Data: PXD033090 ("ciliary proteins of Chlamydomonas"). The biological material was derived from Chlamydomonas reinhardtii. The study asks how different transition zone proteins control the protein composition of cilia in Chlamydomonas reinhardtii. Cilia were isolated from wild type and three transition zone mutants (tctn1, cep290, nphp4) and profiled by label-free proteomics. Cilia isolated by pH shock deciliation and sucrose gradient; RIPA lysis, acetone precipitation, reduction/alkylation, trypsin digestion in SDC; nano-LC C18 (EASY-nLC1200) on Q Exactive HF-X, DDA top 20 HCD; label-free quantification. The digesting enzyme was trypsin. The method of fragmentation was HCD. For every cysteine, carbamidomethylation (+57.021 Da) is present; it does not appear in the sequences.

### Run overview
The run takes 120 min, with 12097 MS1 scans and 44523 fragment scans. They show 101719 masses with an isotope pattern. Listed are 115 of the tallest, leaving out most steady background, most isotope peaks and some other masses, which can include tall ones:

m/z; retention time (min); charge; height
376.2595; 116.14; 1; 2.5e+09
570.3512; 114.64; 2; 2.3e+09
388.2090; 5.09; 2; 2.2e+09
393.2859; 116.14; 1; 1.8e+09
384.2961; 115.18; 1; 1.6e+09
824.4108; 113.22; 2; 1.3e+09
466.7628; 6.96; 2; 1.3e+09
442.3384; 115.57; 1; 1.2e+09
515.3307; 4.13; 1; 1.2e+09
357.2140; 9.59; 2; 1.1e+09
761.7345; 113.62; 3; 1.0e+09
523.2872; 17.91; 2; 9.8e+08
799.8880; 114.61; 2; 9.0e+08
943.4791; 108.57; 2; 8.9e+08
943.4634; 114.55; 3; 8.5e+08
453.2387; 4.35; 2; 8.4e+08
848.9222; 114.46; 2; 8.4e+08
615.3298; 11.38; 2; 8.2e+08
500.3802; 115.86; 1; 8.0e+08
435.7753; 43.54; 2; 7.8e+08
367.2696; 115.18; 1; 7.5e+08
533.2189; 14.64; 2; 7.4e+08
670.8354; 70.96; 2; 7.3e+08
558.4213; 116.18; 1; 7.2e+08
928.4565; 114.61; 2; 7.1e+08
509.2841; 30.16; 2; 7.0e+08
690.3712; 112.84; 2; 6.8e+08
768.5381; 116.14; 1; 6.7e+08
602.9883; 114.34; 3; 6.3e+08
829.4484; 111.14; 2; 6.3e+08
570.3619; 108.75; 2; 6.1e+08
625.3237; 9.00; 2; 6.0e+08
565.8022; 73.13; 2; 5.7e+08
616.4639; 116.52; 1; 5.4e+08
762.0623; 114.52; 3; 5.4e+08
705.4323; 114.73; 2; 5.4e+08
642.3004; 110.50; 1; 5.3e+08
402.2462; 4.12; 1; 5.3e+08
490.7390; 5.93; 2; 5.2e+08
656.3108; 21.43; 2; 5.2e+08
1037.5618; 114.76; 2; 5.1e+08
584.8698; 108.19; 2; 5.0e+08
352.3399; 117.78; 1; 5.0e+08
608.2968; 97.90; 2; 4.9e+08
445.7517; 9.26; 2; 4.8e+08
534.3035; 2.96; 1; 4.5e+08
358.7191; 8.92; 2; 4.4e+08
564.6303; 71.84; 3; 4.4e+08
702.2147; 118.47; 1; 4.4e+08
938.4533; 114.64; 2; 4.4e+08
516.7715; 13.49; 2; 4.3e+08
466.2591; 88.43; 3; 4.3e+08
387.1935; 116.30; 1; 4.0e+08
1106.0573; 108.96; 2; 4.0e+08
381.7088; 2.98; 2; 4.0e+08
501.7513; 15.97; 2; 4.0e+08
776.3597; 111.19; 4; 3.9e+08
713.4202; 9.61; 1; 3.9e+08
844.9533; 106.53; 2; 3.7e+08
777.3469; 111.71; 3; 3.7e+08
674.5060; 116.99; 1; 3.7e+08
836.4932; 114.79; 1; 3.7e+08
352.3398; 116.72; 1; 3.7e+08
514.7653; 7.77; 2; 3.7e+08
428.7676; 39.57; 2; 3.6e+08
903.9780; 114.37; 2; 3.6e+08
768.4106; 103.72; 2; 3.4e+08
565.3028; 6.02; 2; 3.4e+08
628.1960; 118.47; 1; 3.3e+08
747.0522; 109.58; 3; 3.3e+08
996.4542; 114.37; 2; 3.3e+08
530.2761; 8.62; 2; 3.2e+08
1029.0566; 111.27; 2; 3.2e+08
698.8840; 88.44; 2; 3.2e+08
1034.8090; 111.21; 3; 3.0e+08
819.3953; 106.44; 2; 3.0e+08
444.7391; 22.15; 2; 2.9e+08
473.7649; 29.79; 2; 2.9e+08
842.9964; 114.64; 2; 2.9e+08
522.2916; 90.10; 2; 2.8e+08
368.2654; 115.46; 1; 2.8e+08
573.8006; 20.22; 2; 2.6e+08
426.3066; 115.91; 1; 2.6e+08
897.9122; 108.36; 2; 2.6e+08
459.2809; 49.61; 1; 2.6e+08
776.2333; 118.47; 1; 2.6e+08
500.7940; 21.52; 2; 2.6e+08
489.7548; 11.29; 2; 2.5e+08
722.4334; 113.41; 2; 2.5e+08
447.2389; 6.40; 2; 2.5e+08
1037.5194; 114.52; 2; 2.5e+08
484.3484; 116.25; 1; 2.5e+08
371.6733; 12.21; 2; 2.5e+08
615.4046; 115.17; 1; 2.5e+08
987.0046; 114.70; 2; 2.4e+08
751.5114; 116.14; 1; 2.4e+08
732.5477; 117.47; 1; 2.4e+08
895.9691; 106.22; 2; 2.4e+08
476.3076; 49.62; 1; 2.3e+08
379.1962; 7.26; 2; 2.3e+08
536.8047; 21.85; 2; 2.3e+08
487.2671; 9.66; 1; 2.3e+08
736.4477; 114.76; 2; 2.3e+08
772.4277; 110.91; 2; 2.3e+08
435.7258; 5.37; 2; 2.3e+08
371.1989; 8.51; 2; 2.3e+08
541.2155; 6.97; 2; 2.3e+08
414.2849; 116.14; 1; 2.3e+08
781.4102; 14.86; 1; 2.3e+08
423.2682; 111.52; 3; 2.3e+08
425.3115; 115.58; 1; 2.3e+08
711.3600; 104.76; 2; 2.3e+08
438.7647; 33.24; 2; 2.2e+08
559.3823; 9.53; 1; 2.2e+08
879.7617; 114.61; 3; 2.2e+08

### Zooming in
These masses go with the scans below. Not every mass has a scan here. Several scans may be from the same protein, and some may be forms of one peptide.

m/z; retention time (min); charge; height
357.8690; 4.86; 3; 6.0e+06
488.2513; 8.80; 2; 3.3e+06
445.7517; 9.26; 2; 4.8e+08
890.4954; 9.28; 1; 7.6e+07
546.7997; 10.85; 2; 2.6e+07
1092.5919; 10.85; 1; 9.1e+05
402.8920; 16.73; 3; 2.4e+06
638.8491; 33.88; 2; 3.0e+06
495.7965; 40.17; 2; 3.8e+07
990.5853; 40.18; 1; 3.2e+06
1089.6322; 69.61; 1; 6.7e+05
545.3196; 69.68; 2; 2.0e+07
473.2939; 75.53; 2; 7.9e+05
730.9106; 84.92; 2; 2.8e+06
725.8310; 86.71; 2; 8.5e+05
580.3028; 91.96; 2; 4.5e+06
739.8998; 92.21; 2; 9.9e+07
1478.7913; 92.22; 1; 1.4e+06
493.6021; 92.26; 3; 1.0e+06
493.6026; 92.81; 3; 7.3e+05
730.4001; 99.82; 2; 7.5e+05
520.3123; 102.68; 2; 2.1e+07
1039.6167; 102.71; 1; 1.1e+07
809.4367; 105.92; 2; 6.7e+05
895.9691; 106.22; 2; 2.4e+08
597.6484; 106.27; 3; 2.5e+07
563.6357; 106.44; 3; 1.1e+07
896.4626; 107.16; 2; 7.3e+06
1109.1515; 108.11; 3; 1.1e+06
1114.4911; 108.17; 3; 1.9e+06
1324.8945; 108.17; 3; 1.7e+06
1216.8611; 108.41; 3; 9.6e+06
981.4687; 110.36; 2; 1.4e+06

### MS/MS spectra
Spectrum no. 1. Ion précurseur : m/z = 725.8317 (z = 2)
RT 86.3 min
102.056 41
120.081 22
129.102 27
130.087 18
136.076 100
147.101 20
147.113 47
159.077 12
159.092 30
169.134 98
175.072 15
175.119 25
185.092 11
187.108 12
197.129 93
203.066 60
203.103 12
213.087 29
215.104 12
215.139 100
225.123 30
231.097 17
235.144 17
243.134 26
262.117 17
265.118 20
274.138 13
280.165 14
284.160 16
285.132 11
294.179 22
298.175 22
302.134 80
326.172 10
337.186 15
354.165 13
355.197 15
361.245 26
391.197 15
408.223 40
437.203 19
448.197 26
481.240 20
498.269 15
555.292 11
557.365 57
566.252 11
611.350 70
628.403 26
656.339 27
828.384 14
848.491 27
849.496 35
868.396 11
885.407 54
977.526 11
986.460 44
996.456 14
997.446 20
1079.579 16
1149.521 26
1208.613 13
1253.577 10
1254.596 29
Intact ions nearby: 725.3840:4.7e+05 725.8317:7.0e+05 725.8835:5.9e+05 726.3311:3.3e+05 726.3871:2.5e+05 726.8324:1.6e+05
Labelled peaks: 147.113 is y1 +K; 294.179 is y2 +F; 408.223 is y3 +N; 555.292 is y4 +F; 656.339 is y5 +T; 828.384 is y7 +GD; 885.407 is y8 +G; 986.460 is y9 +T; 1149.521 is y10 +Y; 203.066 is b2 +SD; 302.134 is b3 +V; 566.252 is b5 +YT; 129.102 is y1-H2O; 130.087 is y1-NH3; 391.197 is y3-NH3; 175.072 is a2; 274.138 is a3; 120.081 is F immonium; 136.076 is Y immonium
Ranked matches:
* SDVYTGGDTFNFK (prob. 99%)
From: Uncharacterized protein (CHLRE_09g392867v5, A0A2K3DCH9)

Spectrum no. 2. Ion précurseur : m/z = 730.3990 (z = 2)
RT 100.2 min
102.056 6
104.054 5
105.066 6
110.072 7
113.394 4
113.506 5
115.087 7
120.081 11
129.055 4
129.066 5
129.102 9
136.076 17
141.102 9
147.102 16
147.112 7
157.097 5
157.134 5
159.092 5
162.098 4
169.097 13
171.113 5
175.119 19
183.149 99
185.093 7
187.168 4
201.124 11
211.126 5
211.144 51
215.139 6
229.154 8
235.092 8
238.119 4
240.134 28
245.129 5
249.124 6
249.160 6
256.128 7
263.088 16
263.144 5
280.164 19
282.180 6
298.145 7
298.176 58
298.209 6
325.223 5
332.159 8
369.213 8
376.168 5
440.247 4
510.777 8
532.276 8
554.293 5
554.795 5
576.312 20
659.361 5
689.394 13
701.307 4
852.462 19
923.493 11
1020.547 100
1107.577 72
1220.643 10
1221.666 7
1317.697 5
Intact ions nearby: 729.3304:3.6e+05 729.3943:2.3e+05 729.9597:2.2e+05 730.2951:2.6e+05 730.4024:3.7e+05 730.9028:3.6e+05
Labelled peaks: 175.119 is y1 +R; 576.312 is y6; 689.394 is y7 +L; 852.462 is y8 +Y; 923.493 is y9 +A; 1020.547 is y10 +P; 510.777 is y10(2+); 1107.577 is y11 +S; 554.293 is y11(2+); 659.361 is y13(2+) +PI; 240.134 is b3 +AAP; 440.247 is b5 +IS; 115.087 is a2; 238.119 is internal SPA-H2O; 256.128 is internal SPA; 280.164 is internal PIS-H2O; 282.180 is internal API; 298.176 is internal PIS; 332.159 is internal PAY; 369.213 is internal APIS; 136.076 is Y immonium; 554.795 is y11(2+) 13C
Ranked matches:
* AAPISPAYLTSAAAR (prob. 99%)
From: Uncharacterized protein (CHLRE_09g392867v5, A0A2K3DCH9)

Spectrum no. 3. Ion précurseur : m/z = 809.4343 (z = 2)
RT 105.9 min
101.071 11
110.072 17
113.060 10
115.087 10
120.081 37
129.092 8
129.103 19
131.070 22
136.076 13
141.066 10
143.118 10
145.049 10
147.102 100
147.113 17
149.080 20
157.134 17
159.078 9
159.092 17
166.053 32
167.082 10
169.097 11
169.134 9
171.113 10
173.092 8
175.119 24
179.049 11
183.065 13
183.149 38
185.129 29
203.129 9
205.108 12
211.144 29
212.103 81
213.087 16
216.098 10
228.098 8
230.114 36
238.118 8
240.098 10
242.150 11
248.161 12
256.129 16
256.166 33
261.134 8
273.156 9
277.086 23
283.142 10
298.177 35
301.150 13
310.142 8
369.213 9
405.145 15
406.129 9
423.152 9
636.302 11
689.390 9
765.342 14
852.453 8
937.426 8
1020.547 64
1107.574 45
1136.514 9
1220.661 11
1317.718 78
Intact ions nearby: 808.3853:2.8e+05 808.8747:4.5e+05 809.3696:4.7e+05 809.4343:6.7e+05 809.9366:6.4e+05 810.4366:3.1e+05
Compared with scan 2, the neutral mass is about 158.07 Da heavier. Recurring here: that scan's y1, y7, y8, y10 and y11.
Labelled peaks: 175.119 is y1 +R; 689.390 is y7; 852.453 is y8 +Y; 1020.547 is y10 +PA; 1107.574 is y11 +S; 1220.661 is y12 +I; 1317.718 is y13 +P; 159.078 is b2 +GT; 230.114 is b3 +A; 301.150 is b4 +A; 141.066 is b2-H2O; 212.103 is b3-H2O; 283.142 is b4-H2O; 273.156 is a4; 238.118 is internal SPA-H2O; 256.129 is internal SPA; 298.177 is internal PIS; 369.213 is internal APIS; 136.076 is Y immonium
Ranked matches:
* GTAAPISPAYLTSAAAR (prob. 99%)
From: Uncharacterized protein (CHLRE_09g392867v5, A0A2K3DCH9)

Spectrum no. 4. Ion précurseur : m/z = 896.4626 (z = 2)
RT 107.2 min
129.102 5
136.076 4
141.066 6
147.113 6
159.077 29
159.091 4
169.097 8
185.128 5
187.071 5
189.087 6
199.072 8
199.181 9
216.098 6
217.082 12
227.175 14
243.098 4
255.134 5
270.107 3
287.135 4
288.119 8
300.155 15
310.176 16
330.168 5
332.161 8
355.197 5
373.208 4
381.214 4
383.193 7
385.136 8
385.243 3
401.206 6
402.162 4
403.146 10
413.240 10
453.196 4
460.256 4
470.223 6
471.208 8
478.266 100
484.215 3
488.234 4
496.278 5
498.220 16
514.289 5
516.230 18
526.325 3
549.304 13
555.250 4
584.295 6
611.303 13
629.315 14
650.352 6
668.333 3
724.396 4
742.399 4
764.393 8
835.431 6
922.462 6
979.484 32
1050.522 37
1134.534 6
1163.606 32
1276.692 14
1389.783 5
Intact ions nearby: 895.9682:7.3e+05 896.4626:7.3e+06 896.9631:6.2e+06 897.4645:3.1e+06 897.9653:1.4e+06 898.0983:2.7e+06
Labelled peaks: 147.113 is y1 +K; 310.176 is y2 +Y; 381.214 is y3 +A; 478.266 is y4 +P; 549.304 is y5 +A; 650.352 is y6 +T; 764.393 is y7 +N; 835.431 is y8 +A; 922.462 is y9 +S; 979.484 is y10 +G; 1050.522 is y11 +A; 1163.606 is y12 +L; 1276.692 is y13 +L; 1389.783 is y14 +L; 217.082 is b2 +DT; 403.146 is b4 +N[Deamidated]A; 516.230 is b5 +L; 629.315 is b6 +L; 742.399 is b7 +L; 129.102 is y1-H2O; 460.256 is y4-H2O; 199.072 is b2-H2O; 385.136 is b4-H2O; 498.220 is b5-H2O; 611.303 is b6-H2O; 189.087 is a2; 488.234 is a5; 141.066 is internal SA-H2O; 159.077 is internal SA; 169.097 is internal AP; 185.128 is internal AL; 187.071 is internal N[Deamidated]A; 199.181 is internal LL-CO; 216.098 is internal NT; 227.175 is internal LL; 270.107 is internal TN[Deamidated]A-H2O; 287.135 is internal ANT; 288.119 is internal TN[Deamidated]A; 300.155 is internal N[Deamidated]AL; 332.161 is internal PAY; 401.206 is internal TN[Deamidated]AL; 413.240 is internal N[Deamidated]ALL; 136.076 is Y immonium
Ranked matches:
* DTN[Deamidated]ALLLAGSANTAPAYK (prob. 90%)
* DTAN[Deamidated]LLLAGSANTAPAYK (prob. 5%)
From: Uncharacterized protein (CHLRE_09g392867v5, A0A2K3DCH9)

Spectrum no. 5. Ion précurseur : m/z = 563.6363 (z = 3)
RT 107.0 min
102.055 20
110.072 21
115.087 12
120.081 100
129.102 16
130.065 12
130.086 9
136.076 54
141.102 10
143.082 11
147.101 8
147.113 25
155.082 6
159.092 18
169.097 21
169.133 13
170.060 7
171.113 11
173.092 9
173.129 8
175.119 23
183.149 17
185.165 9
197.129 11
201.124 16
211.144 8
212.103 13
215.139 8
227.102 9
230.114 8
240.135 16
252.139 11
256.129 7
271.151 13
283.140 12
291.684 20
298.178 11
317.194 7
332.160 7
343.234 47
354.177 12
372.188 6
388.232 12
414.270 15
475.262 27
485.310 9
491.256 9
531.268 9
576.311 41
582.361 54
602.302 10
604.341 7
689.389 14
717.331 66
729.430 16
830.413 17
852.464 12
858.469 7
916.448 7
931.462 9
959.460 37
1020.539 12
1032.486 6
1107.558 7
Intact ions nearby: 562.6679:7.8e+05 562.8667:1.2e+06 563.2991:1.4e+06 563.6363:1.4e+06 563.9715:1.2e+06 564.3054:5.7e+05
Against scan 3, the neutral mass is about 71.03 Da heavier. The peaks in common include that scan's y1, y7, y8, y10 and y11. Moved by the same mass: scan 3's b2 to 230.114 (b3 here), b4 to 372.188 (b5 here).
Labelled peaks: 175.119 is y1 +R; 317.194 is y3 +AA; 388.232 is y4 +A; 475.262 is y5 +S; 576.311 is y6 +T; 689.389 is y7 +L; 852.464 is y8 +Y; 1020.539 is y10 +PA; 1107.558 is y11 +S; 230.114 is b3 +AGT; 372.188 is b5 +AA; 212.103 is b3-H2O; 283.140 is b4-H2O; 354.177 is b5-H2O; 240.135 is internal AAP; 256.129 is internal SPA; 298.178 is internal PIS; 332.160 is internal PAY; 136.076 is Y immonium
Ranked matches:
* AGTAAPISPAYLTSAAAR (prob. 99%)
From: Uncharacterized protein (CHLRE_09g392867v5, A0A2K3DCH9)
Another precursor seems to contribute: RNPYADLEFPAAPVK [z=3] - 147.113 is y1; 271.151 is b2; 343.234 is y3; 414.270 is y4; 485.310 is y5; 531.268 is b4; 582.361 is y6; 602.302 is b5; 717.331 is b6; 729.430 is y7; 830.413 is b7; 858.469 is y8; 959.460 is b8

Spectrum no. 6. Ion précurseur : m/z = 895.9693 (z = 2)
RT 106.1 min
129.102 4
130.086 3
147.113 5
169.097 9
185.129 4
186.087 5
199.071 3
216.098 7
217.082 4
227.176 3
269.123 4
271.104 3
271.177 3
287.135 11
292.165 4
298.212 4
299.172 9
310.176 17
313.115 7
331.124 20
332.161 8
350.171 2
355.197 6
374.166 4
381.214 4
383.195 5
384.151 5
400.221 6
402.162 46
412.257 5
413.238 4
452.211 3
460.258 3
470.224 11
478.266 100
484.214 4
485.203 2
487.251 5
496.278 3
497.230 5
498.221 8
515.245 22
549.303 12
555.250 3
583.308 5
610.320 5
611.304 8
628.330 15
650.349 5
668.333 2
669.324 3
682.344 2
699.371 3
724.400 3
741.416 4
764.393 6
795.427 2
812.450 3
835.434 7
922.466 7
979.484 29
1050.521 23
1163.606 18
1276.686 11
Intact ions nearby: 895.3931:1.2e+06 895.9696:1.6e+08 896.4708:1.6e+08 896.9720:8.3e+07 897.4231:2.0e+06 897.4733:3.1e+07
Compared with scan 4, this peptide measures about 0.99 Da lighter. The peaks in common include scan 4's y6, y7, y8, y9, y10, y11, y12 and y13. Moved by the same mass: that scan's b4 to 402.162, b5 to 515.245, b6 to 628.330, b7 to 741.416.
Labelled peaks: 147.113 is y1 +K; 310.176 is y2 +Y; 381.214 is y3 +A; 478.266 is y4 +P; 549.303 is y5 +A; 650.349 is y6 +T; 764.393 is y7 +N; 835.434 is y8 +A; 922.466 is y9 +S; 979.484 is y10 +G; 1050.521 is y11 +A; 1163.606 is y12 +L; 1276.686 is y13 +L; 217.082 is b2 +DT; 331.124 is b3 +N; 402.162 is b4 +A; 515.245 is b5 +L; 628.330 is b6 +L; 741.416 is b7 +L; 812.450 is b8 +A; 129.102 is y1-H2O; 130.086 is y1-NH3; 292.165 is y2-H2O; 460.258 is y4-H2O; 199.071 is b2-H2O; 313.115 is b3-H2O; 384.151 is b4-H2O; 497.230 is b5-H2O; 498.221 is b5-NH3; 610.320 is b6-H2O; 611.304 is b6-NH3; 795.427 is b8-NH3; 374.166 is a4; 487.251 is a5; 169.097 is internal AP; 185.129 is internal AL; 186.087 is internal NA; 216.098 is internal TN; 227.176 is internal LL; 269.123 is internal TNA-H2O; 287.135 is internal TNA; 298.212 is internal ALL; 299.172 is internal NAL; 332.161 is internal PAY; 400.221 is internal TNAL; 412.257 is internal NALL
Ranked matches:
* DTNALLLAGSANTAPAYK (prob. 99%)
From: Uncharacterized protein (CHLRE_09g392867v5, A0A2K3DCH9)

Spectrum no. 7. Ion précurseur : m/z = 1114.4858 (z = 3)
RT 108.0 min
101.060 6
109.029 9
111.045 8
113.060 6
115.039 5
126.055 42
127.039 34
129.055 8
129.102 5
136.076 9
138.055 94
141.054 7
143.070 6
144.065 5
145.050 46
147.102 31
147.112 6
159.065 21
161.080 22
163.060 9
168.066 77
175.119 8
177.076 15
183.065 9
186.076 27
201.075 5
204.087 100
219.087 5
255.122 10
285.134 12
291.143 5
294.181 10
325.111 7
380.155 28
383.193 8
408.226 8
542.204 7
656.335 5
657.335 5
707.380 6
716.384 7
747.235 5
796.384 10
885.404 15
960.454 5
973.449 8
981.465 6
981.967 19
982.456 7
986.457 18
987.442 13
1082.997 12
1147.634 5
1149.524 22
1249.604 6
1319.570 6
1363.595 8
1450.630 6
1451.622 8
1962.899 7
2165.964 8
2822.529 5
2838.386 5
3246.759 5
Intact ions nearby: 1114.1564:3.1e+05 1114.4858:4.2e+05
Labelled peaks: 147.112 is y1 +K; 294.181 is y2 +F; 408.226 is y3 +N; 656.335 is y5 +TF; 885.404 is y8 +GGD; 986.457 is y9 +T; 1149.524 is y10 +Y; 1363.595 is y12 +DV; 1450.630 is y13 +S; 129.102 is y1-H2O; 796.384 is b8-NH3; 138.055 is ox HexNAc fragment; 144.065 is ox HexNAc fragment; 168.066 is ox HexNAc-2H2O; 186.076 is ox HexNAc-H2O; 204.087 is ox HexNAc; 981.465 is Y0(2+); 1082.997 is Y1(2+); 136.076 is Y immonium; 1451.622 is y13 13C
Ranked matches:
* LLGNNSDVYTGGDTFNFK plus an N-glycan near 1379 Da; its composition is open, taking the precursor as the M+1 isotope peak (prob. 90%)
From: Uncharacterized protein (CHLRE_09g392867v5, A0A2K3DCH9)

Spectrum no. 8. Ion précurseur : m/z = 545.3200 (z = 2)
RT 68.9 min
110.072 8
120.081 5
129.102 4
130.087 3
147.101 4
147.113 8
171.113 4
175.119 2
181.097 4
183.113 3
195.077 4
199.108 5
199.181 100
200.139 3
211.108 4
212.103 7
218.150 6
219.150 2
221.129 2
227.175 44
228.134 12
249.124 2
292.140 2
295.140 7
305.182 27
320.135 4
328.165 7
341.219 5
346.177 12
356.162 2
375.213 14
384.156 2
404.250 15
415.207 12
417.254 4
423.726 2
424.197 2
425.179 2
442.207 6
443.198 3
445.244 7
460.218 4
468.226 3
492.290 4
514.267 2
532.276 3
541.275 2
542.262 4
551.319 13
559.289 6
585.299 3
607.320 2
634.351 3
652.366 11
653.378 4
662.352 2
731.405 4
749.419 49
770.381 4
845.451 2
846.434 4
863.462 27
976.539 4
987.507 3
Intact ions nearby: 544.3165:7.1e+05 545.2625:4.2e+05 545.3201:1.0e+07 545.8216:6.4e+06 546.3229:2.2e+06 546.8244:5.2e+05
Labelled peaks: 147.113 is y1 +K; 218.150 is y2 +A; 305.182 is y3 +S; 404.250 is y4 +V; 551.319 is y5 +F; 652.366 is y6 +T; 749.419 is y7 +P; 375.213 is y7(2+); 863.462 is y8 +N; 976.539 is y9 +L; 227.175 is b2 +IL; 341.219 is b3 +N; 129.102 is y1-H2O; 130.087 is y1-NH3; 200.139 is y2-H2O; 634.351 is y6-H2O; 731.405 is y7-H2O; 845.451 is y8-H2O; 846.434 is y8-NH3; 423.726 is y8-NH3(2+); 199.181 is a2; 171.113 is internal PT-CO; 181.097 is internal PT-H2O; 199.108 is internal PT; 212.103 is internal NP; 221.129 is internal TF-CO; 228.134 is internal LN; 249.124 is internal TF; 328.165 is internal PTF-H2O; 346.177 is internal PTF; 445.244 is internal PTFV; 460.218 is internal NPTF; 532.276 is internal PTFVS; 120.081 is F immonium
Ranked matches:
* ILNPTFVSAK (prob. 99%)
From: Uncharacterized protein (CHLRE_09g392867v5, A0A2K3DCH9)

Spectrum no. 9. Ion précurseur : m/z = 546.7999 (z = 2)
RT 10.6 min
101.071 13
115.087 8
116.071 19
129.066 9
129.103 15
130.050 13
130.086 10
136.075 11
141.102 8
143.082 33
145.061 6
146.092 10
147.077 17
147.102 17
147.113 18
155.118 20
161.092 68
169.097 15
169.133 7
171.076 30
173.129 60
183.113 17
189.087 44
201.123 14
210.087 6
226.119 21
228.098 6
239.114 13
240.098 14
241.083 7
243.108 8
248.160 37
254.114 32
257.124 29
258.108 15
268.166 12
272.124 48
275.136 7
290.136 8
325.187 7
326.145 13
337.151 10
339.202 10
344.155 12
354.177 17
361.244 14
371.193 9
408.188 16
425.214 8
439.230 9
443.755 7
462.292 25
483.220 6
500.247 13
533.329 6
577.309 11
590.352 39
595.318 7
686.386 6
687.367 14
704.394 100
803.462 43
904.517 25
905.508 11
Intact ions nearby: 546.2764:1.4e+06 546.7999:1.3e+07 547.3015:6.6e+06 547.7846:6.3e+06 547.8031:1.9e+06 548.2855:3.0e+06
Labelled peaks: 147.113 is y1 +K; 248.160 is y2 +T; 361.244 is y3 +L; 462.292 is y4 +T; 533.329 is y5 +A; 590.352 is y6 +G; 704.394 is y7 +N; 803.462 is y8 +V; 904.517 is y9 +T; 189.087 is b2 +TS; 290.136 is b3 +T; 129.103 is y1-H2O; 130.086 is y1-NH3; 686.386 is y7-H2O; 687.367 is y7-NH3; 443.755 is y9-H2O(2+); 171.076 is b2-H2O; 272.124 is b3-H2O; 371.193 is b4-H2O; 161.092 is a2; 101.071 is internal GA-CO; 129.066 is internal GA; 173.129 is internal TV-CO; 183.113 is internal TV-H2O; 201.123 is internal TV; 243.108 is internal NGA; 344.155 is internal NGAT
Ranked matches:
* TSTVNGATLTK (prob. 99%)
From: Uncharacterized protein (CHLRE_09g392867v5, A0A2K3DCH9)

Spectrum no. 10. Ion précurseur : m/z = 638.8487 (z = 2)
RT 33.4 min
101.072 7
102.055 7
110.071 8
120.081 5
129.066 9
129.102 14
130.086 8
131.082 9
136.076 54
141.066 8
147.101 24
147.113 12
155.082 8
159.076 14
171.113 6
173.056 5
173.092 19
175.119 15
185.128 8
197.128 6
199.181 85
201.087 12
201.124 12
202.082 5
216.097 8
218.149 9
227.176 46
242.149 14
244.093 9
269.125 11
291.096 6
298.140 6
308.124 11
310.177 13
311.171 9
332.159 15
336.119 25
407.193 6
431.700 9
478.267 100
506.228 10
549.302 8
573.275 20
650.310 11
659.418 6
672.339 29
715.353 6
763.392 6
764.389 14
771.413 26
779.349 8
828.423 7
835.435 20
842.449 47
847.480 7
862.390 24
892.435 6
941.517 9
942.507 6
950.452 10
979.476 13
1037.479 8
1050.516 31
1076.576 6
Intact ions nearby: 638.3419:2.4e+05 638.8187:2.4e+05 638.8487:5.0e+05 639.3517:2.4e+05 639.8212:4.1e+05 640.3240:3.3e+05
Compared with scan 6, the neutral mass is about 514.24 Da lighter. Recurring here: that scan's y1, y2, y4, y5, y7, y8, y10 and y11. Moved by the same mass: scan 6's b7 to 227.176 (b2 here).
Labelled peaks: 147.113 is y1 +K; 310.177 is y2 +Y; 478.267 is y4 +PA; 549.302 is y5 +A; 764.389 is y7 +NT; 835.435 is y8 +A; 979.476 is y10 +GS; 1050.516 is y11 +A; 227.176 is b2 +LL; 129.102 is y1-H2O; 130.086 is y1-NH3; 199.181 is a2; 101.072 is internal AG-CO; 129.066 is internal AG; 131.082 is internal SA-CO; 141.066 is internal SA-H2O; 155.082 is internal TA-H2O; 159.076 is internal SA; 173.092 is internal TA; 185.128 is internal LA; 216.097 is internal NT; 242.149 is internal LAG; 332.159 is internal PAY; 136.076 is Y immonium
Ranked matches:
* LLAGSANTAPAYK (prob. 99%)
From: Uncharacterized protein (CHLRE_09g392867v5, A0A2K3DCH9)

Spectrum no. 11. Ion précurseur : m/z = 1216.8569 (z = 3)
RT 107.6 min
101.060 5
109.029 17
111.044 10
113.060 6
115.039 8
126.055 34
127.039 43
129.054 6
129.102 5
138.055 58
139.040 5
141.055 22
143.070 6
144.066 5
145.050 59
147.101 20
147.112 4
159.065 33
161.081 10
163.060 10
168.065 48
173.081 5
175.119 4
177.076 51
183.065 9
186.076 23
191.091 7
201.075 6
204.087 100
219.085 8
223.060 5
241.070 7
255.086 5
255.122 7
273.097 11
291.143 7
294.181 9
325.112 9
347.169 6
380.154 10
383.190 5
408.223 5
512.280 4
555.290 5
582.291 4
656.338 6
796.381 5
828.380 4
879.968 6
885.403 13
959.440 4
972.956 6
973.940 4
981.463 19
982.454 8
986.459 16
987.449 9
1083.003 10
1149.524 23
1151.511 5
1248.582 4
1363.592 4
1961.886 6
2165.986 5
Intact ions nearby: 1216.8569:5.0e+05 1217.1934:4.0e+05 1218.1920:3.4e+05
Labelled peaks: 147.112 is y1 +K; 294.181 is y2 +F; 408.223 is y3 +N; 555.290 is y4 +F; 656.338 is y5 +T; 828.380 is y7 +GD; 885.403 is y8 +G; 986.459 is y9 +T; 1149.524 is y10 +Y; 1248.582 is y11 +V; 1363.592 is y12 +D; 512.280 is b5; 129.102 is y1-H2O; 582.291 is b6-NH3; 796.381 is b8-NH3; 959.440 is b9-NH3; 138.055 is ox HexNAc fragment; 144.066 is ox HexNAc fragment; 168.065 is ox HexNAc-2H2O; 186.076 is ox HexNAc-H2O; 204.087 is ox HexNAc; 981.463 is Y0(2+); 1083.003 is Y1(2+); 1961.886 is Y0
Ranked matches:
* LLGNNSDVYTGGDTFNFK plus an N-glycan near 1687 Da; its composition is open (prob. 90%)
From: Uncharacterized protein (CHLRE_09g392867v5, A0A2K3DCH9)

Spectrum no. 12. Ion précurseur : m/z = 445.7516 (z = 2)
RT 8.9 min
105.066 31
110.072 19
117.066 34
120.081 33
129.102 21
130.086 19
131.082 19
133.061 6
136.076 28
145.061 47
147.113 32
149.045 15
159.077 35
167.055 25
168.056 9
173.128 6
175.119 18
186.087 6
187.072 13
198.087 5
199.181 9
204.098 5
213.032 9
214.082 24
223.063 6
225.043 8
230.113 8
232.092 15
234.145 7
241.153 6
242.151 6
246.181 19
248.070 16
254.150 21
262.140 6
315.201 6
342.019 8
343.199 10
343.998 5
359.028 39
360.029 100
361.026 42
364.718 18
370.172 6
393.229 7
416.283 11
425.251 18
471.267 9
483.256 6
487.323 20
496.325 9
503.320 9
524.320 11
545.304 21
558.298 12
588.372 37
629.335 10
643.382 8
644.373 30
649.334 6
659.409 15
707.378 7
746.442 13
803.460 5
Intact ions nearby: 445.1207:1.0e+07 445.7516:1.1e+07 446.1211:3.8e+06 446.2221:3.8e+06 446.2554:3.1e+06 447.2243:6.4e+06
Labelled peaks: 147.113 is y1 +K; 246.181 is y2 +V; 416.283 is y4 +GL; 487.323 is y5 +A; 588.372 is y6 +T; 659.409 is y7 +A; 746.442 is y8 +S; 803.460 is y9 +G; 145.061 is b2 +SG; 232.092 is b3 +S; 129.102 is y1-H2O; 130.086 is y1-NH3; 364.718 is y8-H2O(2+); 393.229 is y9-H2O(2+); 214.082 is b3-H2O; 117.066 is a2; 204.098 is a3; 230.113 is internal TAG; 242.151 is internal AGL; 343.199 is internal TAGL
Ranked matches:
* SGSATAGLVK (prob. 99%)
From: Uncharacterized protein (CHLRE_09g392867v5, A0A2K3DCH9)

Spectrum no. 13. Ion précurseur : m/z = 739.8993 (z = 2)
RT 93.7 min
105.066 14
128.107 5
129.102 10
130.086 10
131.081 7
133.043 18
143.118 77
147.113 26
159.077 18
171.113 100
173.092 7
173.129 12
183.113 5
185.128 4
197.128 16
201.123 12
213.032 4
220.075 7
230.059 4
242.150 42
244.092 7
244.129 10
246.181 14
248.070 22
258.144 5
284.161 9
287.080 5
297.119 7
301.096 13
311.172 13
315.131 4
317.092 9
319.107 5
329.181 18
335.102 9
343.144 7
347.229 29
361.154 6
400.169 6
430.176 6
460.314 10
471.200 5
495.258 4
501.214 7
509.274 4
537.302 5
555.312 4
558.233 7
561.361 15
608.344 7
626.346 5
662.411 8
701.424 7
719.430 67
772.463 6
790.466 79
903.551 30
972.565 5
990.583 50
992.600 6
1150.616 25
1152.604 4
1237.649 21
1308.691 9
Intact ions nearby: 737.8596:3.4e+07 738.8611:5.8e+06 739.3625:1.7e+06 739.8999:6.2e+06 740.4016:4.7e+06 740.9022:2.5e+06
Labelled peaks: 147.113 is y1 +K; 246.181 is y2 +V; 347.229 is y3 +T; 460.314 is y4 +L; 561.361 is y5 +T; 662.411 is y6 +T; 719.430 is y7 +G; 790.466 is y8 +A; 903.551 is y9 +L; 990.583 is y10 +S; 1150.616 is y11 +C; 1237.649 is y12 +S; 1308.691 is y13 +A; 171.113 is b2 +GL; 242.150 is b3 +A; 329.181 is b4 +S; 129.102 is y1-H2O; 130.086 is y1-NH3; 701.424 is y7-H2O; 772.463 is y8-H2O; 972.565 is y10-H2O; 311.172 is b4-H2O; 471.200 is b5-H2O; 558.233 is b6-H2O; 143.118 is a2; 131.081 is internal AS-CO; 159.077 is internal AS; 173.129 is internal SL-CO; 183.113 is internal SL-H2O; 185.128 is internal LA; 201.123 is internal SL; 220.075 is internal SC-CO; 230.059 is internal SC-H2O; 248.070 is internal SC; 301.096 is internal ASC-H2O; 317.092 is internal SCS-H2O; 319.107 is internal ASC; 335.102 is internal SCS; 343.144 is internal CSL-H2O; 361.154 is internal CSL; 133.043 is C(cam) immonium
Ranked matches:
* GLASCSLAGTTLTVK (prob. 99%)
From: Uncharacterized protein (CHLRE_09g392867v5, A0A2K3DCH9)

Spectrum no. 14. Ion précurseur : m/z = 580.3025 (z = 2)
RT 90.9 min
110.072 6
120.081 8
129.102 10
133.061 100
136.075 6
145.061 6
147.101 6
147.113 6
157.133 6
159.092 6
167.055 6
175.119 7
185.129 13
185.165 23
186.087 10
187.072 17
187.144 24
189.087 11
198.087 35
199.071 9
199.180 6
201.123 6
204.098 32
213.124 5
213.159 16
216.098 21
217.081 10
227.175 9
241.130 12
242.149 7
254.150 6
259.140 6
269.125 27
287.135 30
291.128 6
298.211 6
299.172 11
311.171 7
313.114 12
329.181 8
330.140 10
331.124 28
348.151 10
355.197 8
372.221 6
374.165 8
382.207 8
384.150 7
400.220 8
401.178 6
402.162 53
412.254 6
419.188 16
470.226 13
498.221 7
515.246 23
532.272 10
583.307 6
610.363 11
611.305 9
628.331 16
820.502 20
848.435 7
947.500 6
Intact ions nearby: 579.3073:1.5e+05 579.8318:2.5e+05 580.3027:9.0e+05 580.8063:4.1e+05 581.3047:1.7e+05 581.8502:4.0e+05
Compared with scan 6, the neutral mass is about 631.33 Da lighter. Shared peaks include that scan's b2, b3, b4, b5 and b6. Moved by the same mass: that scan's y7 to 133.061 (y1 here), y8 to 204.098 (y2 here), y9 to 291.128 (y3 here), y10 to 348.151 (y4 here), y11 to 419.188 (y5 here).
Labelled peaks: 133.061 is y1 +N; 204.098 is y2 +A; 291.128 is y3 +S; 348.151 is y4 +G; 419.188 is y5 +A; 532.272 is y6 +L; 217.081 is b2 +DT; 331.124 is b3 +N; 402.162 is b4 +A; 515.246 is b5 +L; 628.331 is b6 +L; 186.087 is y2-H2O; 187.072 is y2-NH3; 330.140 is y4-H2O; 401.178 is y5-H2O; 199.071 is b2-H2O; 313.114 is b3-H2O; 384.150 is b4-H2O; 498.221 is b5-NH3; 611.305 is b6-NH3; 189.087 is a2; 374.165 is a4; 145.061 is internal GS; 157.133 is internal AL-CO; 185.129 is internal AL; 198.087 is internal TN-H2O; 199.180 is internal LL-CO; 216.098 is internal TN; 227.175 is internal LL; 242.149 is internal LAG; 269.125 is internal TNA-H2O; 287.135 is internal TNA; 298.211 is internal ALL; 299.172 is internal NAL; 329.181 is internal LAGS; 400.220 is internal TNAL; 412.254 is internal NALL
Ranked matches:
* DTNALLLAGSAN (prob. 99%)
From: Uncharacterized protein (CHLRE_09g392867v5, A0A2K3DCH9)

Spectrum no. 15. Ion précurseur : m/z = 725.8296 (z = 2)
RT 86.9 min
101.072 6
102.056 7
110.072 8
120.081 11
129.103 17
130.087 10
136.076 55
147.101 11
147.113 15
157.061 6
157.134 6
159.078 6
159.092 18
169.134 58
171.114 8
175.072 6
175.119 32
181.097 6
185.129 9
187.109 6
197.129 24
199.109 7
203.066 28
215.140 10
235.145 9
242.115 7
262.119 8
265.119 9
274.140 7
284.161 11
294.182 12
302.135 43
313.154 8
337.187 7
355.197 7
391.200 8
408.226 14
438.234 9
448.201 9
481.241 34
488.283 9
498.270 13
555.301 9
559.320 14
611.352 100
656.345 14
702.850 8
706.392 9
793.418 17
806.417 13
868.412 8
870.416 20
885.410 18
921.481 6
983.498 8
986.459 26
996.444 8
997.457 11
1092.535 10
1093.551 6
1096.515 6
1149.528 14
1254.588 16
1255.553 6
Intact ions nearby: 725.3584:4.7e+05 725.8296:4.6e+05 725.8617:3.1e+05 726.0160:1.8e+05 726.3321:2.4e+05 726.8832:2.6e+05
The same precursor as scan 1. Recurring here: that scan's y1, y2, y3, y4, y5, y8, y9 and y10.
Labelled peaks: 147.113 is y1 +K; 294.182 is y2 +F; 408.226 is y3 +N; 555.301 is y4 +F; 656.345 is y5 +T; 885.410 is y8 +GGD; 986.459 is y9 +T; 1149.528 is y10 +Y; 203.066 is b2 +SD; 302.135 is b3 +V; 129.103 is y1-H2O; 130.087 is y1-NH3; 391.200 is y3-NH3; 175.072 is a2; 274.140 is a3; 120.081 is F immonium; 136.076 is Y immonium
Ranked matches:
* SDVYTGGDTFNFK (prob. 99%)
From: Uncharacterized protein (CHLRE_09g392867v5, A0A2K3DCH9)

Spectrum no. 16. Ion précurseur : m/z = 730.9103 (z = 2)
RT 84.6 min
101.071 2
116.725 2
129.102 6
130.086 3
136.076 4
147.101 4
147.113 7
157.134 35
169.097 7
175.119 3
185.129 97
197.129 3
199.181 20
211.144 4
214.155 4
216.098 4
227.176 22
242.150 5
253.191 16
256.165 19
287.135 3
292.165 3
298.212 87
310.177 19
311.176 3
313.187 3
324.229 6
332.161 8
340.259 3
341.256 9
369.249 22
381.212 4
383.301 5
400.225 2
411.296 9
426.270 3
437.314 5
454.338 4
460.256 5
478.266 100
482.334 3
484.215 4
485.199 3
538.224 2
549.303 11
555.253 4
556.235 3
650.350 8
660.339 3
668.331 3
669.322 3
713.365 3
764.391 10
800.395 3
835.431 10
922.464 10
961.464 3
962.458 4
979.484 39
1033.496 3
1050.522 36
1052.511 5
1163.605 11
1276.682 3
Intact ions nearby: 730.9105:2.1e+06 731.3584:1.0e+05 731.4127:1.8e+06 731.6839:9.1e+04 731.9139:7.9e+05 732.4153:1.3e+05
Against scan 10, this peptide measures about 184.12 Da heavier. The peaks in common include that scan's y1, y2, y4, y5, y7, y8, y10 and y11. Moved by the same mass: scan 10's b2 to 411.296 (b4 here).
Labelled peaks: 147.113 is y1 +K; 310.177 is y2 +Y; 381.212 is y3 +A; 478.266 is y4 +P; 549.303 is y5 +A; 650.350 is y6 +T; 764.391 is y7 +N; 835.431 is y8 +A; 922.464 is y9 +S; 979.484 is y10 +G; 1050.522 is y11 +A; 1163.605 is y12 +L; 1276.682 is y13 +L; 185.129 is b2 +AL; 298.212 is b3 +L; 411.296 is b4 +L; 482.334 is b5 +A; 129.102 is y1-H2O; 130.086 is y1-NH3; 292.165 is y2-H2O; 460.256 is y4-H2O; 962.458 is y10-NH3; 1033.496 is y11-NH3; 157.134 is a2; 383.301 is a4; 454.338 is a5; 169.097 is internal AP; 199.181 is internal LL-CO; 216.098 is internal NT; 227.176 is internal LL; 242.150 is internal LAG; 287.135 is internal ANT; 332.161 is internal PAY; 340.259 is internal LLL; 136.076 is Y immonium
Ranked matches:
* ALLLAGSANTAPAYK (prob. 99%)
From: Uncharacterized protein (CHLRE_09g392867v5, A0A2K3DCH9)

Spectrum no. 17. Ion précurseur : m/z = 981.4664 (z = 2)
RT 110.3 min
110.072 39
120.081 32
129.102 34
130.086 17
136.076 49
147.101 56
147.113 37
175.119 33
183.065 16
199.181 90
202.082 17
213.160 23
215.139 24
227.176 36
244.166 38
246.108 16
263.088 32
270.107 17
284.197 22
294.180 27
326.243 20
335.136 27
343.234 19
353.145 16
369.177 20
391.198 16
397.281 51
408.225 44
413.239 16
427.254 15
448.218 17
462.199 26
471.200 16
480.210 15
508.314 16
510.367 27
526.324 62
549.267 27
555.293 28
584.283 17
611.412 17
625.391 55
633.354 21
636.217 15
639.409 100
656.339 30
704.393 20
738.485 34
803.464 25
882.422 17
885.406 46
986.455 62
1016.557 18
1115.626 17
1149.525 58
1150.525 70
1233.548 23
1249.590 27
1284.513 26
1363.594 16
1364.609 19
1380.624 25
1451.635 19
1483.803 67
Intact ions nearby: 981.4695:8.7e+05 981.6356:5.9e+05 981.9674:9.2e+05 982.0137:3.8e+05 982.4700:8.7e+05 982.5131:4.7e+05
Relative to scan 1, this peptide measures about 511.27 Da heavier. The peaks in common include scan 1's y1, y2, y3, y4, y5, y8, y9 and y10.
Labelled peaks: 147.113 is y1 +K; 294.180 is y2 +F; 408.225 is y3 +N; 555.293 is y4 +F; 656.339 is y5 +T; 885.406 is y8 +GGD; 986.455 is y9 +T; 1149.525 is y10 +Y; 227.176 is b2 +LL; 284.197 is b3 +G; 129.102 is y1-H2O; 130.086 is y1-NH3; 391.198 is y3-NH3; 199.181 is a2; 120.081 is F immonium; 136.076 is Y immonium; 1150.525 is y10 13C
Ranked matches:
* LLGNNSDVYTGGDTFNFK (prob. 99%)
From: Uncharacterized protein (CHLRE_09g392867v5, A0A2K3DCH9)

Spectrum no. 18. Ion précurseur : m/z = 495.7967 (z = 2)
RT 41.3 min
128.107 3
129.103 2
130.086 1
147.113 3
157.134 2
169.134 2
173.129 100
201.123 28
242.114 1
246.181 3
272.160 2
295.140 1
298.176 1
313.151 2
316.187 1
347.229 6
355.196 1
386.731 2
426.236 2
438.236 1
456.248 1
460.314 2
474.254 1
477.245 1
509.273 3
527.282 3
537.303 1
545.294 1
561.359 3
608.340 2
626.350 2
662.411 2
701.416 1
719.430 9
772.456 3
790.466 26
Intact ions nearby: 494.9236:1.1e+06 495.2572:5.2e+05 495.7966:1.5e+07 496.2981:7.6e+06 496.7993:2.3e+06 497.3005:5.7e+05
Relative to scan 13, this peptide measures about 488.21 Da lighter. The peaks in common include that scan's y1, y2, y3, y4, y5, y6, y7 and y8.
Labelled peaks: 147.113 is y1 +K; 246.181 is y2 +V; 347.229 is y3 +T; 460.314 is y4 +L; 561.359 is y5 +T; 662.411 is y6 +T; 719.430 is y7 +G; 790.466 is y8 +A; 201.123 is b2 +SL; 272.160 is b3 +A; 129.103 is y1-H2O; 130.086 is y1-NH3; 701.416 is y7-H2O; 772.456 is y8-H2O; 386.731 is y8-H2O(2+); 626.350 is b7-H2O; 173.129 is a2; 298.176 is internal TTL-H2O; 316.187 is internal TTL
Ranked matches:
* SLAGTTLTVK (prob. 99%)
From: Uncharacterized protein (CHLRE_09g392867v5, A0A2K3DCH9)

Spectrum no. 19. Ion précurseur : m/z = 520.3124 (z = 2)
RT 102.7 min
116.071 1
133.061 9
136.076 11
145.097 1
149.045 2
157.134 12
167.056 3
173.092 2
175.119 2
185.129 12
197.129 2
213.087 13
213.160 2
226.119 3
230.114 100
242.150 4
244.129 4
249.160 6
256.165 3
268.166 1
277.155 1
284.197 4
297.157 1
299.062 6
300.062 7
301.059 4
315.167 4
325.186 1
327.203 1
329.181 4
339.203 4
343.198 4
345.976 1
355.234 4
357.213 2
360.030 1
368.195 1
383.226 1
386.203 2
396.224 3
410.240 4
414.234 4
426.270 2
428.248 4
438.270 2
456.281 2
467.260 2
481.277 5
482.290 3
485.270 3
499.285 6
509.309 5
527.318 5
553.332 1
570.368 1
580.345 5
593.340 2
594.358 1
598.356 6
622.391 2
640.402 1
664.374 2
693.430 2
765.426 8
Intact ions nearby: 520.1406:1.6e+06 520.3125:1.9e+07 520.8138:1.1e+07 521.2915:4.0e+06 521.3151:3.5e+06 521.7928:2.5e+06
Labelled peaks: 133.061 is y1 +N; 230.114 is y2 +P; 329.181 is y3 +V; 185.129 is b2 +AL; 256.165 is b3 +A; 357.213 is b4 +T; 428.248 is b5 +A; 499.285 is b6 +A; 598.356 is b7 +V; 213.087 is y2-NH3; 339.203 is b4-H2O; 410.240 is b5-H2O; 481.277 is b6-H2O; 580.345 is b7-H2O; 693.430 is b8-H2O; 157.134 is a2; 145.097 is internal AT-CO; 173.092 is internal AT; 197.129 is internal VP; 213.160 is internal VI; 226.119 is internal ATA-H2O; 242.150 is internal AAV; 244.129 is internal ATA; 284.197 is internal AVI; 315.167 is internal ATAA; 343.198 is internal TAAV; 355.234 is internal AAVI
Ranked matches:
* ALATAAVIVPN (prob. 99%)
From: Uncharacterized protein (CHLRE_09g392867v5, A0A2K3DCH9)

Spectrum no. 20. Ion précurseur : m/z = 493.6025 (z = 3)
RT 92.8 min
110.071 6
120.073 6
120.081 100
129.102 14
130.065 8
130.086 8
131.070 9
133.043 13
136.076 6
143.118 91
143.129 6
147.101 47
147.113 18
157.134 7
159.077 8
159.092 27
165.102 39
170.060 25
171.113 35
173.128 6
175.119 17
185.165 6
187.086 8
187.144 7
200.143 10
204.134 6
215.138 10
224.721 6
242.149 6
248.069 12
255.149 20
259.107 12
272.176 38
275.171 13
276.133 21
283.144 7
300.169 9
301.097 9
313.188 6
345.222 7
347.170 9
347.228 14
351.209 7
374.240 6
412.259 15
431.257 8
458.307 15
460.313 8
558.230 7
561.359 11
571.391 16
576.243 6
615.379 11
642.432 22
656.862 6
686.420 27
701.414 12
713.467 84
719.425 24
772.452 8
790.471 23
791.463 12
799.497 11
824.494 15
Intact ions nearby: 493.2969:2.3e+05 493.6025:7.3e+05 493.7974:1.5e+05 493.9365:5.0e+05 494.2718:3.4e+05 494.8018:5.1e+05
The same neutral mass as scan 13, at another charge. The peaks in common include scan 13's b2, b3, y1, y3, y4, y5, y7 and y8.
Labelled peaks: 147.113 is y1 +K; 347.228 is y3 +TV; 460.313 is y4 +L; 561.359 is y5 +T; 719.425 is y7 +GT; 790.471 is y8 +A; 171.113 is b2 +GL; 242.149 is b3 +A; 576.243 is b6 +SCS; 129.102 is y1-H2O; 130.086 is y1-NH3; 272.176 is y5-H2O(2+); 701.414 is y7-H2O; 351.209 is y7-H2O(2+); 772.452 is y8-H2O; 558.230 is b6-H2O; 143.118 is a2; 133.043 is C(cam) immonium
Ranked matches:
* GLASCSLAGTTLTVK (prob. 99%)
From: Uncharacterized protein (CHLRE_09g392867v5, A0A2K3DCH9)
Another precursor seems to contribute: WLAALGVAGK [z=2] - 204.134 is y2; 275.171 is y3; 300.169 is b2; 374.240 is y4; 615.379 is y7; 686.420 is y8; 799.497 is y9

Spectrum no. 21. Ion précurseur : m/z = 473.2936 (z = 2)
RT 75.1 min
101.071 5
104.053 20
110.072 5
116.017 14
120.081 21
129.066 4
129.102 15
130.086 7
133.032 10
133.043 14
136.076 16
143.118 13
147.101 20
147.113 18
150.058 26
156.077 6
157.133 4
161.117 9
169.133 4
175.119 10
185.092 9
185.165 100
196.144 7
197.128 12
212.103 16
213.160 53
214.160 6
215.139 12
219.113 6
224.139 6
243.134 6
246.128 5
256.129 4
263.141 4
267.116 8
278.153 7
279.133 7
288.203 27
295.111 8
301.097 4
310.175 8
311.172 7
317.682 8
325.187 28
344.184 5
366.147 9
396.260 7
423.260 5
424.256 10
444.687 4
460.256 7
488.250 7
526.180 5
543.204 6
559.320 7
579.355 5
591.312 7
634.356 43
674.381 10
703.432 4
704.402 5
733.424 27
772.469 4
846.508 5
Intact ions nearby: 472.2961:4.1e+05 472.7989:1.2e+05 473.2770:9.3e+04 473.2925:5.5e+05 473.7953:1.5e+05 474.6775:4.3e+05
Labelled peaks: 147.113 is y1 +K; 310.175 is y2 +Y; 423.260 is y3 +L; 634.356 is y5 +PN; 317.682 is y5(2+); 733.424 is y6 +V; 846.508 is y7 +I; 213.160 is b2 +VI; 129.102 is y1-H2O; 130.086 is y1-NH3; 185.165 is a2; 311.172 is internal VPN; 325.187 is internal PNL; 424.256 is internal IVPN; 488.250 is internal PNLY; 136.076 is Y immonium
Ranked matches:
* VIVPNLYK (prob. 99%)
From: Uncharacterized protein (CHLRE_09g392867v5, A0A2K3DCH9)

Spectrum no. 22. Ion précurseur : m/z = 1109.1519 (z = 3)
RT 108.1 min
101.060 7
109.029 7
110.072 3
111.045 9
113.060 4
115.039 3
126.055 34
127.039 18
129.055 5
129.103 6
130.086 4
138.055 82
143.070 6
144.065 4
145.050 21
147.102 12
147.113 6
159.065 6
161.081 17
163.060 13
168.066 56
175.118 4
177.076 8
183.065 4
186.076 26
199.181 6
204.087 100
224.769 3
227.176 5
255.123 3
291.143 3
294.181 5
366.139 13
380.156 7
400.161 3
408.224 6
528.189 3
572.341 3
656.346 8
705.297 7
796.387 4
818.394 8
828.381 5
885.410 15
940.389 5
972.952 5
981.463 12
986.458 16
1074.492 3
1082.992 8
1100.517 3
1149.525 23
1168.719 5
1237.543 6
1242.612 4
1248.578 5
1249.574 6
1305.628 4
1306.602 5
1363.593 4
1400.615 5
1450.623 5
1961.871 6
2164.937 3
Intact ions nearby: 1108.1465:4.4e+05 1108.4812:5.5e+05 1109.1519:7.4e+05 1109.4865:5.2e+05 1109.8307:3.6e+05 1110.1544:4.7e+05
Labelled peaks: 147.113 is y1 +K; 294.181 is y2 +F; 408.224 is y3 +N; 656.346 is y5 +TF; 828.381 is y7 +GD; 885.410 is y8 +G; 986.458 is y9 +T; 1149.525 is y10 +Y; 1248.578 is y11 +V; 1363.593 is y12 +D; 1450.623 is y13 +S; 227.176 is b2 +LL; 1306.602 is b13; 129.103 is y1-H2O; 130.086 is y1-NH3; 796.387 is b8-NH3; 199.181 is a2; 138.055 is ox HexNAc fragment; 144.065 is ox HexNAc fragment; 168.066 is ox HexNAc-2H2O; 186.076 is ox HexNAc-H2O; 204.087 is ox HexNAc; 366.139 is ox HexHexNAc; 528.189 is ox Hex2HexNAc; 981.463 is Y0(2+); 1082.992 is Y1(2+); 1249.574 is y11 13C
Ranked matches:
* LLGNNSDVYTGGDTFNFK, glycosylated (about 1363 Da of glycan, composition uncertain), taking the precursor as the M+1 isotope peak (prob. 90%)
From: Uncharacterized protein (CHLRE_09g392867v5, A0A2K3DCH9)

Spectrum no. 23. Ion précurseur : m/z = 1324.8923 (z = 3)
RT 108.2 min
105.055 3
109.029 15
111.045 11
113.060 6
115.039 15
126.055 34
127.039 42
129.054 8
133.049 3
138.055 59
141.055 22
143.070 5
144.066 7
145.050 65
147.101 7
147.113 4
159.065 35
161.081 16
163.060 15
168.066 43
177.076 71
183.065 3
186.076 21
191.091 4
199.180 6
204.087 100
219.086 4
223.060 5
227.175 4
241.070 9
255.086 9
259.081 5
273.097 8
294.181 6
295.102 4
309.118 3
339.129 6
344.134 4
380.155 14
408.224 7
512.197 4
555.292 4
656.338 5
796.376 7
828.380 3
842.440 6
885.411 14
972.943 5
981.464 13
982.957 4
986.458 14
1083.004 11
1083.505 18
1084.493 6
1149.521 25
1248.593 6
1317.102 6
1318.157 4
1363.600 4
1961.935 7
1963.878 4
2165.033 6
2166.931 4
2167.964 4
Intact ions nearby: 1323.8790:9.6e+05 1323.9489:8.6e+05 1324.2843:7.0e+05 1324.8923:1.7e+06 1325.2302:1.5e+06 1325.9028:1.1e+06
Labelled peaks: 147.113 is y1 +K; 294.181 is y2 +F; 408.224 is y3 +N; 555.292 is y4 +F; 656.338 is y5 +T; 828.380 is y7 +GD; 885.411 is y8 +G; 986.458 is y9 +T; 1149.521 is y10 +Y; 1248.593 is y11 +V; 1363.600 is y12 +D; 227.175 is b2 +LL; 796.376 is b8-NH3; 199.180 is a2; 138.055 is ox HexNAc fragment; 144.066 is ox HexNAc fragment; 168.066 is ox HexNAc-2H2O; 186.076 is ox HexNAc-H2O; 204.087 is ox HexNAc; 512.197 is ox HexHexNAcFuc; 981.464 is Y0(2+); 1083.004 is Y1(2+); 1961.935 is Y0; 1083.505 is Y1(2+) 13C
Ranked matches:
* LLGNNSDVYTGGDTFNFK plus an N-glycan near 2011 Da; its composition is open (prob. 90%)
From: Uncharacterized protein (CHLRE_09g392867v5, A0A2K3DCH9)

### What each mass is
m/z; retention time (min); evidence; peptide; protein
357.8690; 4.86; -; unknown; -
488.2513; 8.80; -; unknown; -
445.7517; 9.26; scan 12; SGSATAGLVK; Uncharacterized protein (A0A2K3DCH9)
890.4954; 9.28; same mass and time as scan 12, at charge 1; SGSATAGLVK; Uncharacterized protein (A0A2K3DCH9)
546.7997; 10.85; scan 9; TSTVNGATLTK; Uncharacterized protein (A0A2K3DCH9)
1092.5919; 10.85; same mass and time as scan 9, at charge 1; TSTVNGATLTK; Uncharacterized protein (A0A2K3DCH9)
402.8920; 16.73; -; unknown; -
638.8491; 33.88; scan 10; LLAGSANTAPAYK; Uncharacterized protein (A0A2K3DCH9)
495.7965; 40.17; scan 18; SLAGTTLTVK; Uncharacterized protein (A0A2K3DCH9)
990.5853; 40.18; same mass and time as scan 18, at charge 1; SLAGTTLTVK; Uncharacterized protein (A0A2K3DCH9)
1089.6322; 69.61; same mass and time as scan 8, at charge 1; ILNPTFVSAK; Uncharacterized protein (A0A2K3DCH9)
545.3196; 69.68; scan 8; ILNPTFVSAK; Uncharacterized protein (A0A2K3DCH9)
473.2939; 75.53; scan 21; VIVPNLYK; Uncharacterized protein (A0A2K3DCH9)
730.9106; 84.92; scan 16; ALLLAGSANTAPAYK; Uncharacterized protein (A0A2K3DCH9)
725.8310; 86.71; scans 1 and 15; SDVYTGGDTFNFK; Uncharacterized protein (A0A2K3DCH9)
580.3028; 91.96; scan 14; DTNALLLAGSAN; Uncharacterized protein (A0A2K3DCH9)
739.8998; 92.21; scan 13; GLASCSLAGTTLTVK; Uncharacterized protein (A0A2K3DCH9)
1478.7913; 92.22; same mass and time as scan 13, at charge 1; GLASCSLAGTTLTVK; Uncharacterized protein (A0A2K3DCH9)
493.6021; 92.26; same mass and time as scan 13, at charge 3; GLASCSLAGTTLTVK; Uncharacterized protein (A0A2K3DCH9)
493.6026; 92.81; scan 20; GLASCSLAGTTLTVK; Uncharacterized protein (A0A2K3DCH9)
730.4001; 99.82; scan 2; AAPISPAYLTSAAAR; Uncharacterized protein (A0A2K3DCH9)
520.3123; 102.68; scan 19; ALATAAVIVPN; Uncharacterized protein (A0A2K3DCH9)
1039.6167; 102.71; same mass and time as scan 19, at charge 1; ALATAAVIVPN; Uncharacterized protein (A0A2K3DCH9)
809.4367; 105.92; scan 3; GTAAPISPAYLTSAAAR; Uncharacterized protein (A0A2K3DCH9)
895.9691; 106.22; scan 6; DTNALLLAGSANTAPAYK; Uncharacterized protein (A0A2K3DCH9)
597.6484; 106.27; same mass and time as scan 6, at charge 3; DTNALLLAGSANTAPAYK; Uncharacterized protein (A0A2K3DCH9)
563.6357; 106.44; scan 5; AGTAAPISPAYLTSAAAR; Uncharacterized protein (A0A2K3DCH9)
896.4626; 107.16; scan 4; DTN[Deamidated]ALLLAGSANTAPAYK; Uncharacterized protein (A0A2K3DCH9)
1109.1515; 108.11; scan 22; LLGNNSDVYTGGDTFNFK carrying about 1363 Da of N-glycan of unsettled composition, taking the precursor as the M+1 isotope peak; Uncharacterized protein (A0A2K3DCH9)
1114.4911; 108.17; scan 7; LLGNNSDVYTGGDTFNFK plus an N-glycan near 1379 Da; its composition is open, taking the precursor as the M+1 isotope peak; Uncharacterized protein (A0A2K3DCH9)
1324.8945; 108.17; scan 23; LLGNNSDVYTGGDTFNFK plus an N-glycan near 2011 Da; its composition is open; Uncharacterized protein (A0A2K3DCH9)
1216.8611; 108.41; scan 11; LLGNNSDVYTGGDTFNFK, glycosylated (about 1687 Da of glycan, composition uncertain); Uncharacterized protein (A0A2K3DCH9)
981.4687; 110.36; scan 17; LLGNNSDVYTGGDTFNFK; Uncharacterized protein (A0A2K3DCH9)

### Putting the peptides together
- Scans 1, 2, 3, 4, 5, 6, 7, 8, 9, 10, 11, 12, 13, 14, 15, 16, 17, 18, 19, 20, 21, 22 and 23: 16 peptides of Uncharacterized protein (CHLRE_09g392867v5, A0A2K3DCH9). These scans cover residues 1027-1036, 1056-1065, 1195-1259, 1355-1372 and 1384-1394 of its 4389 residues.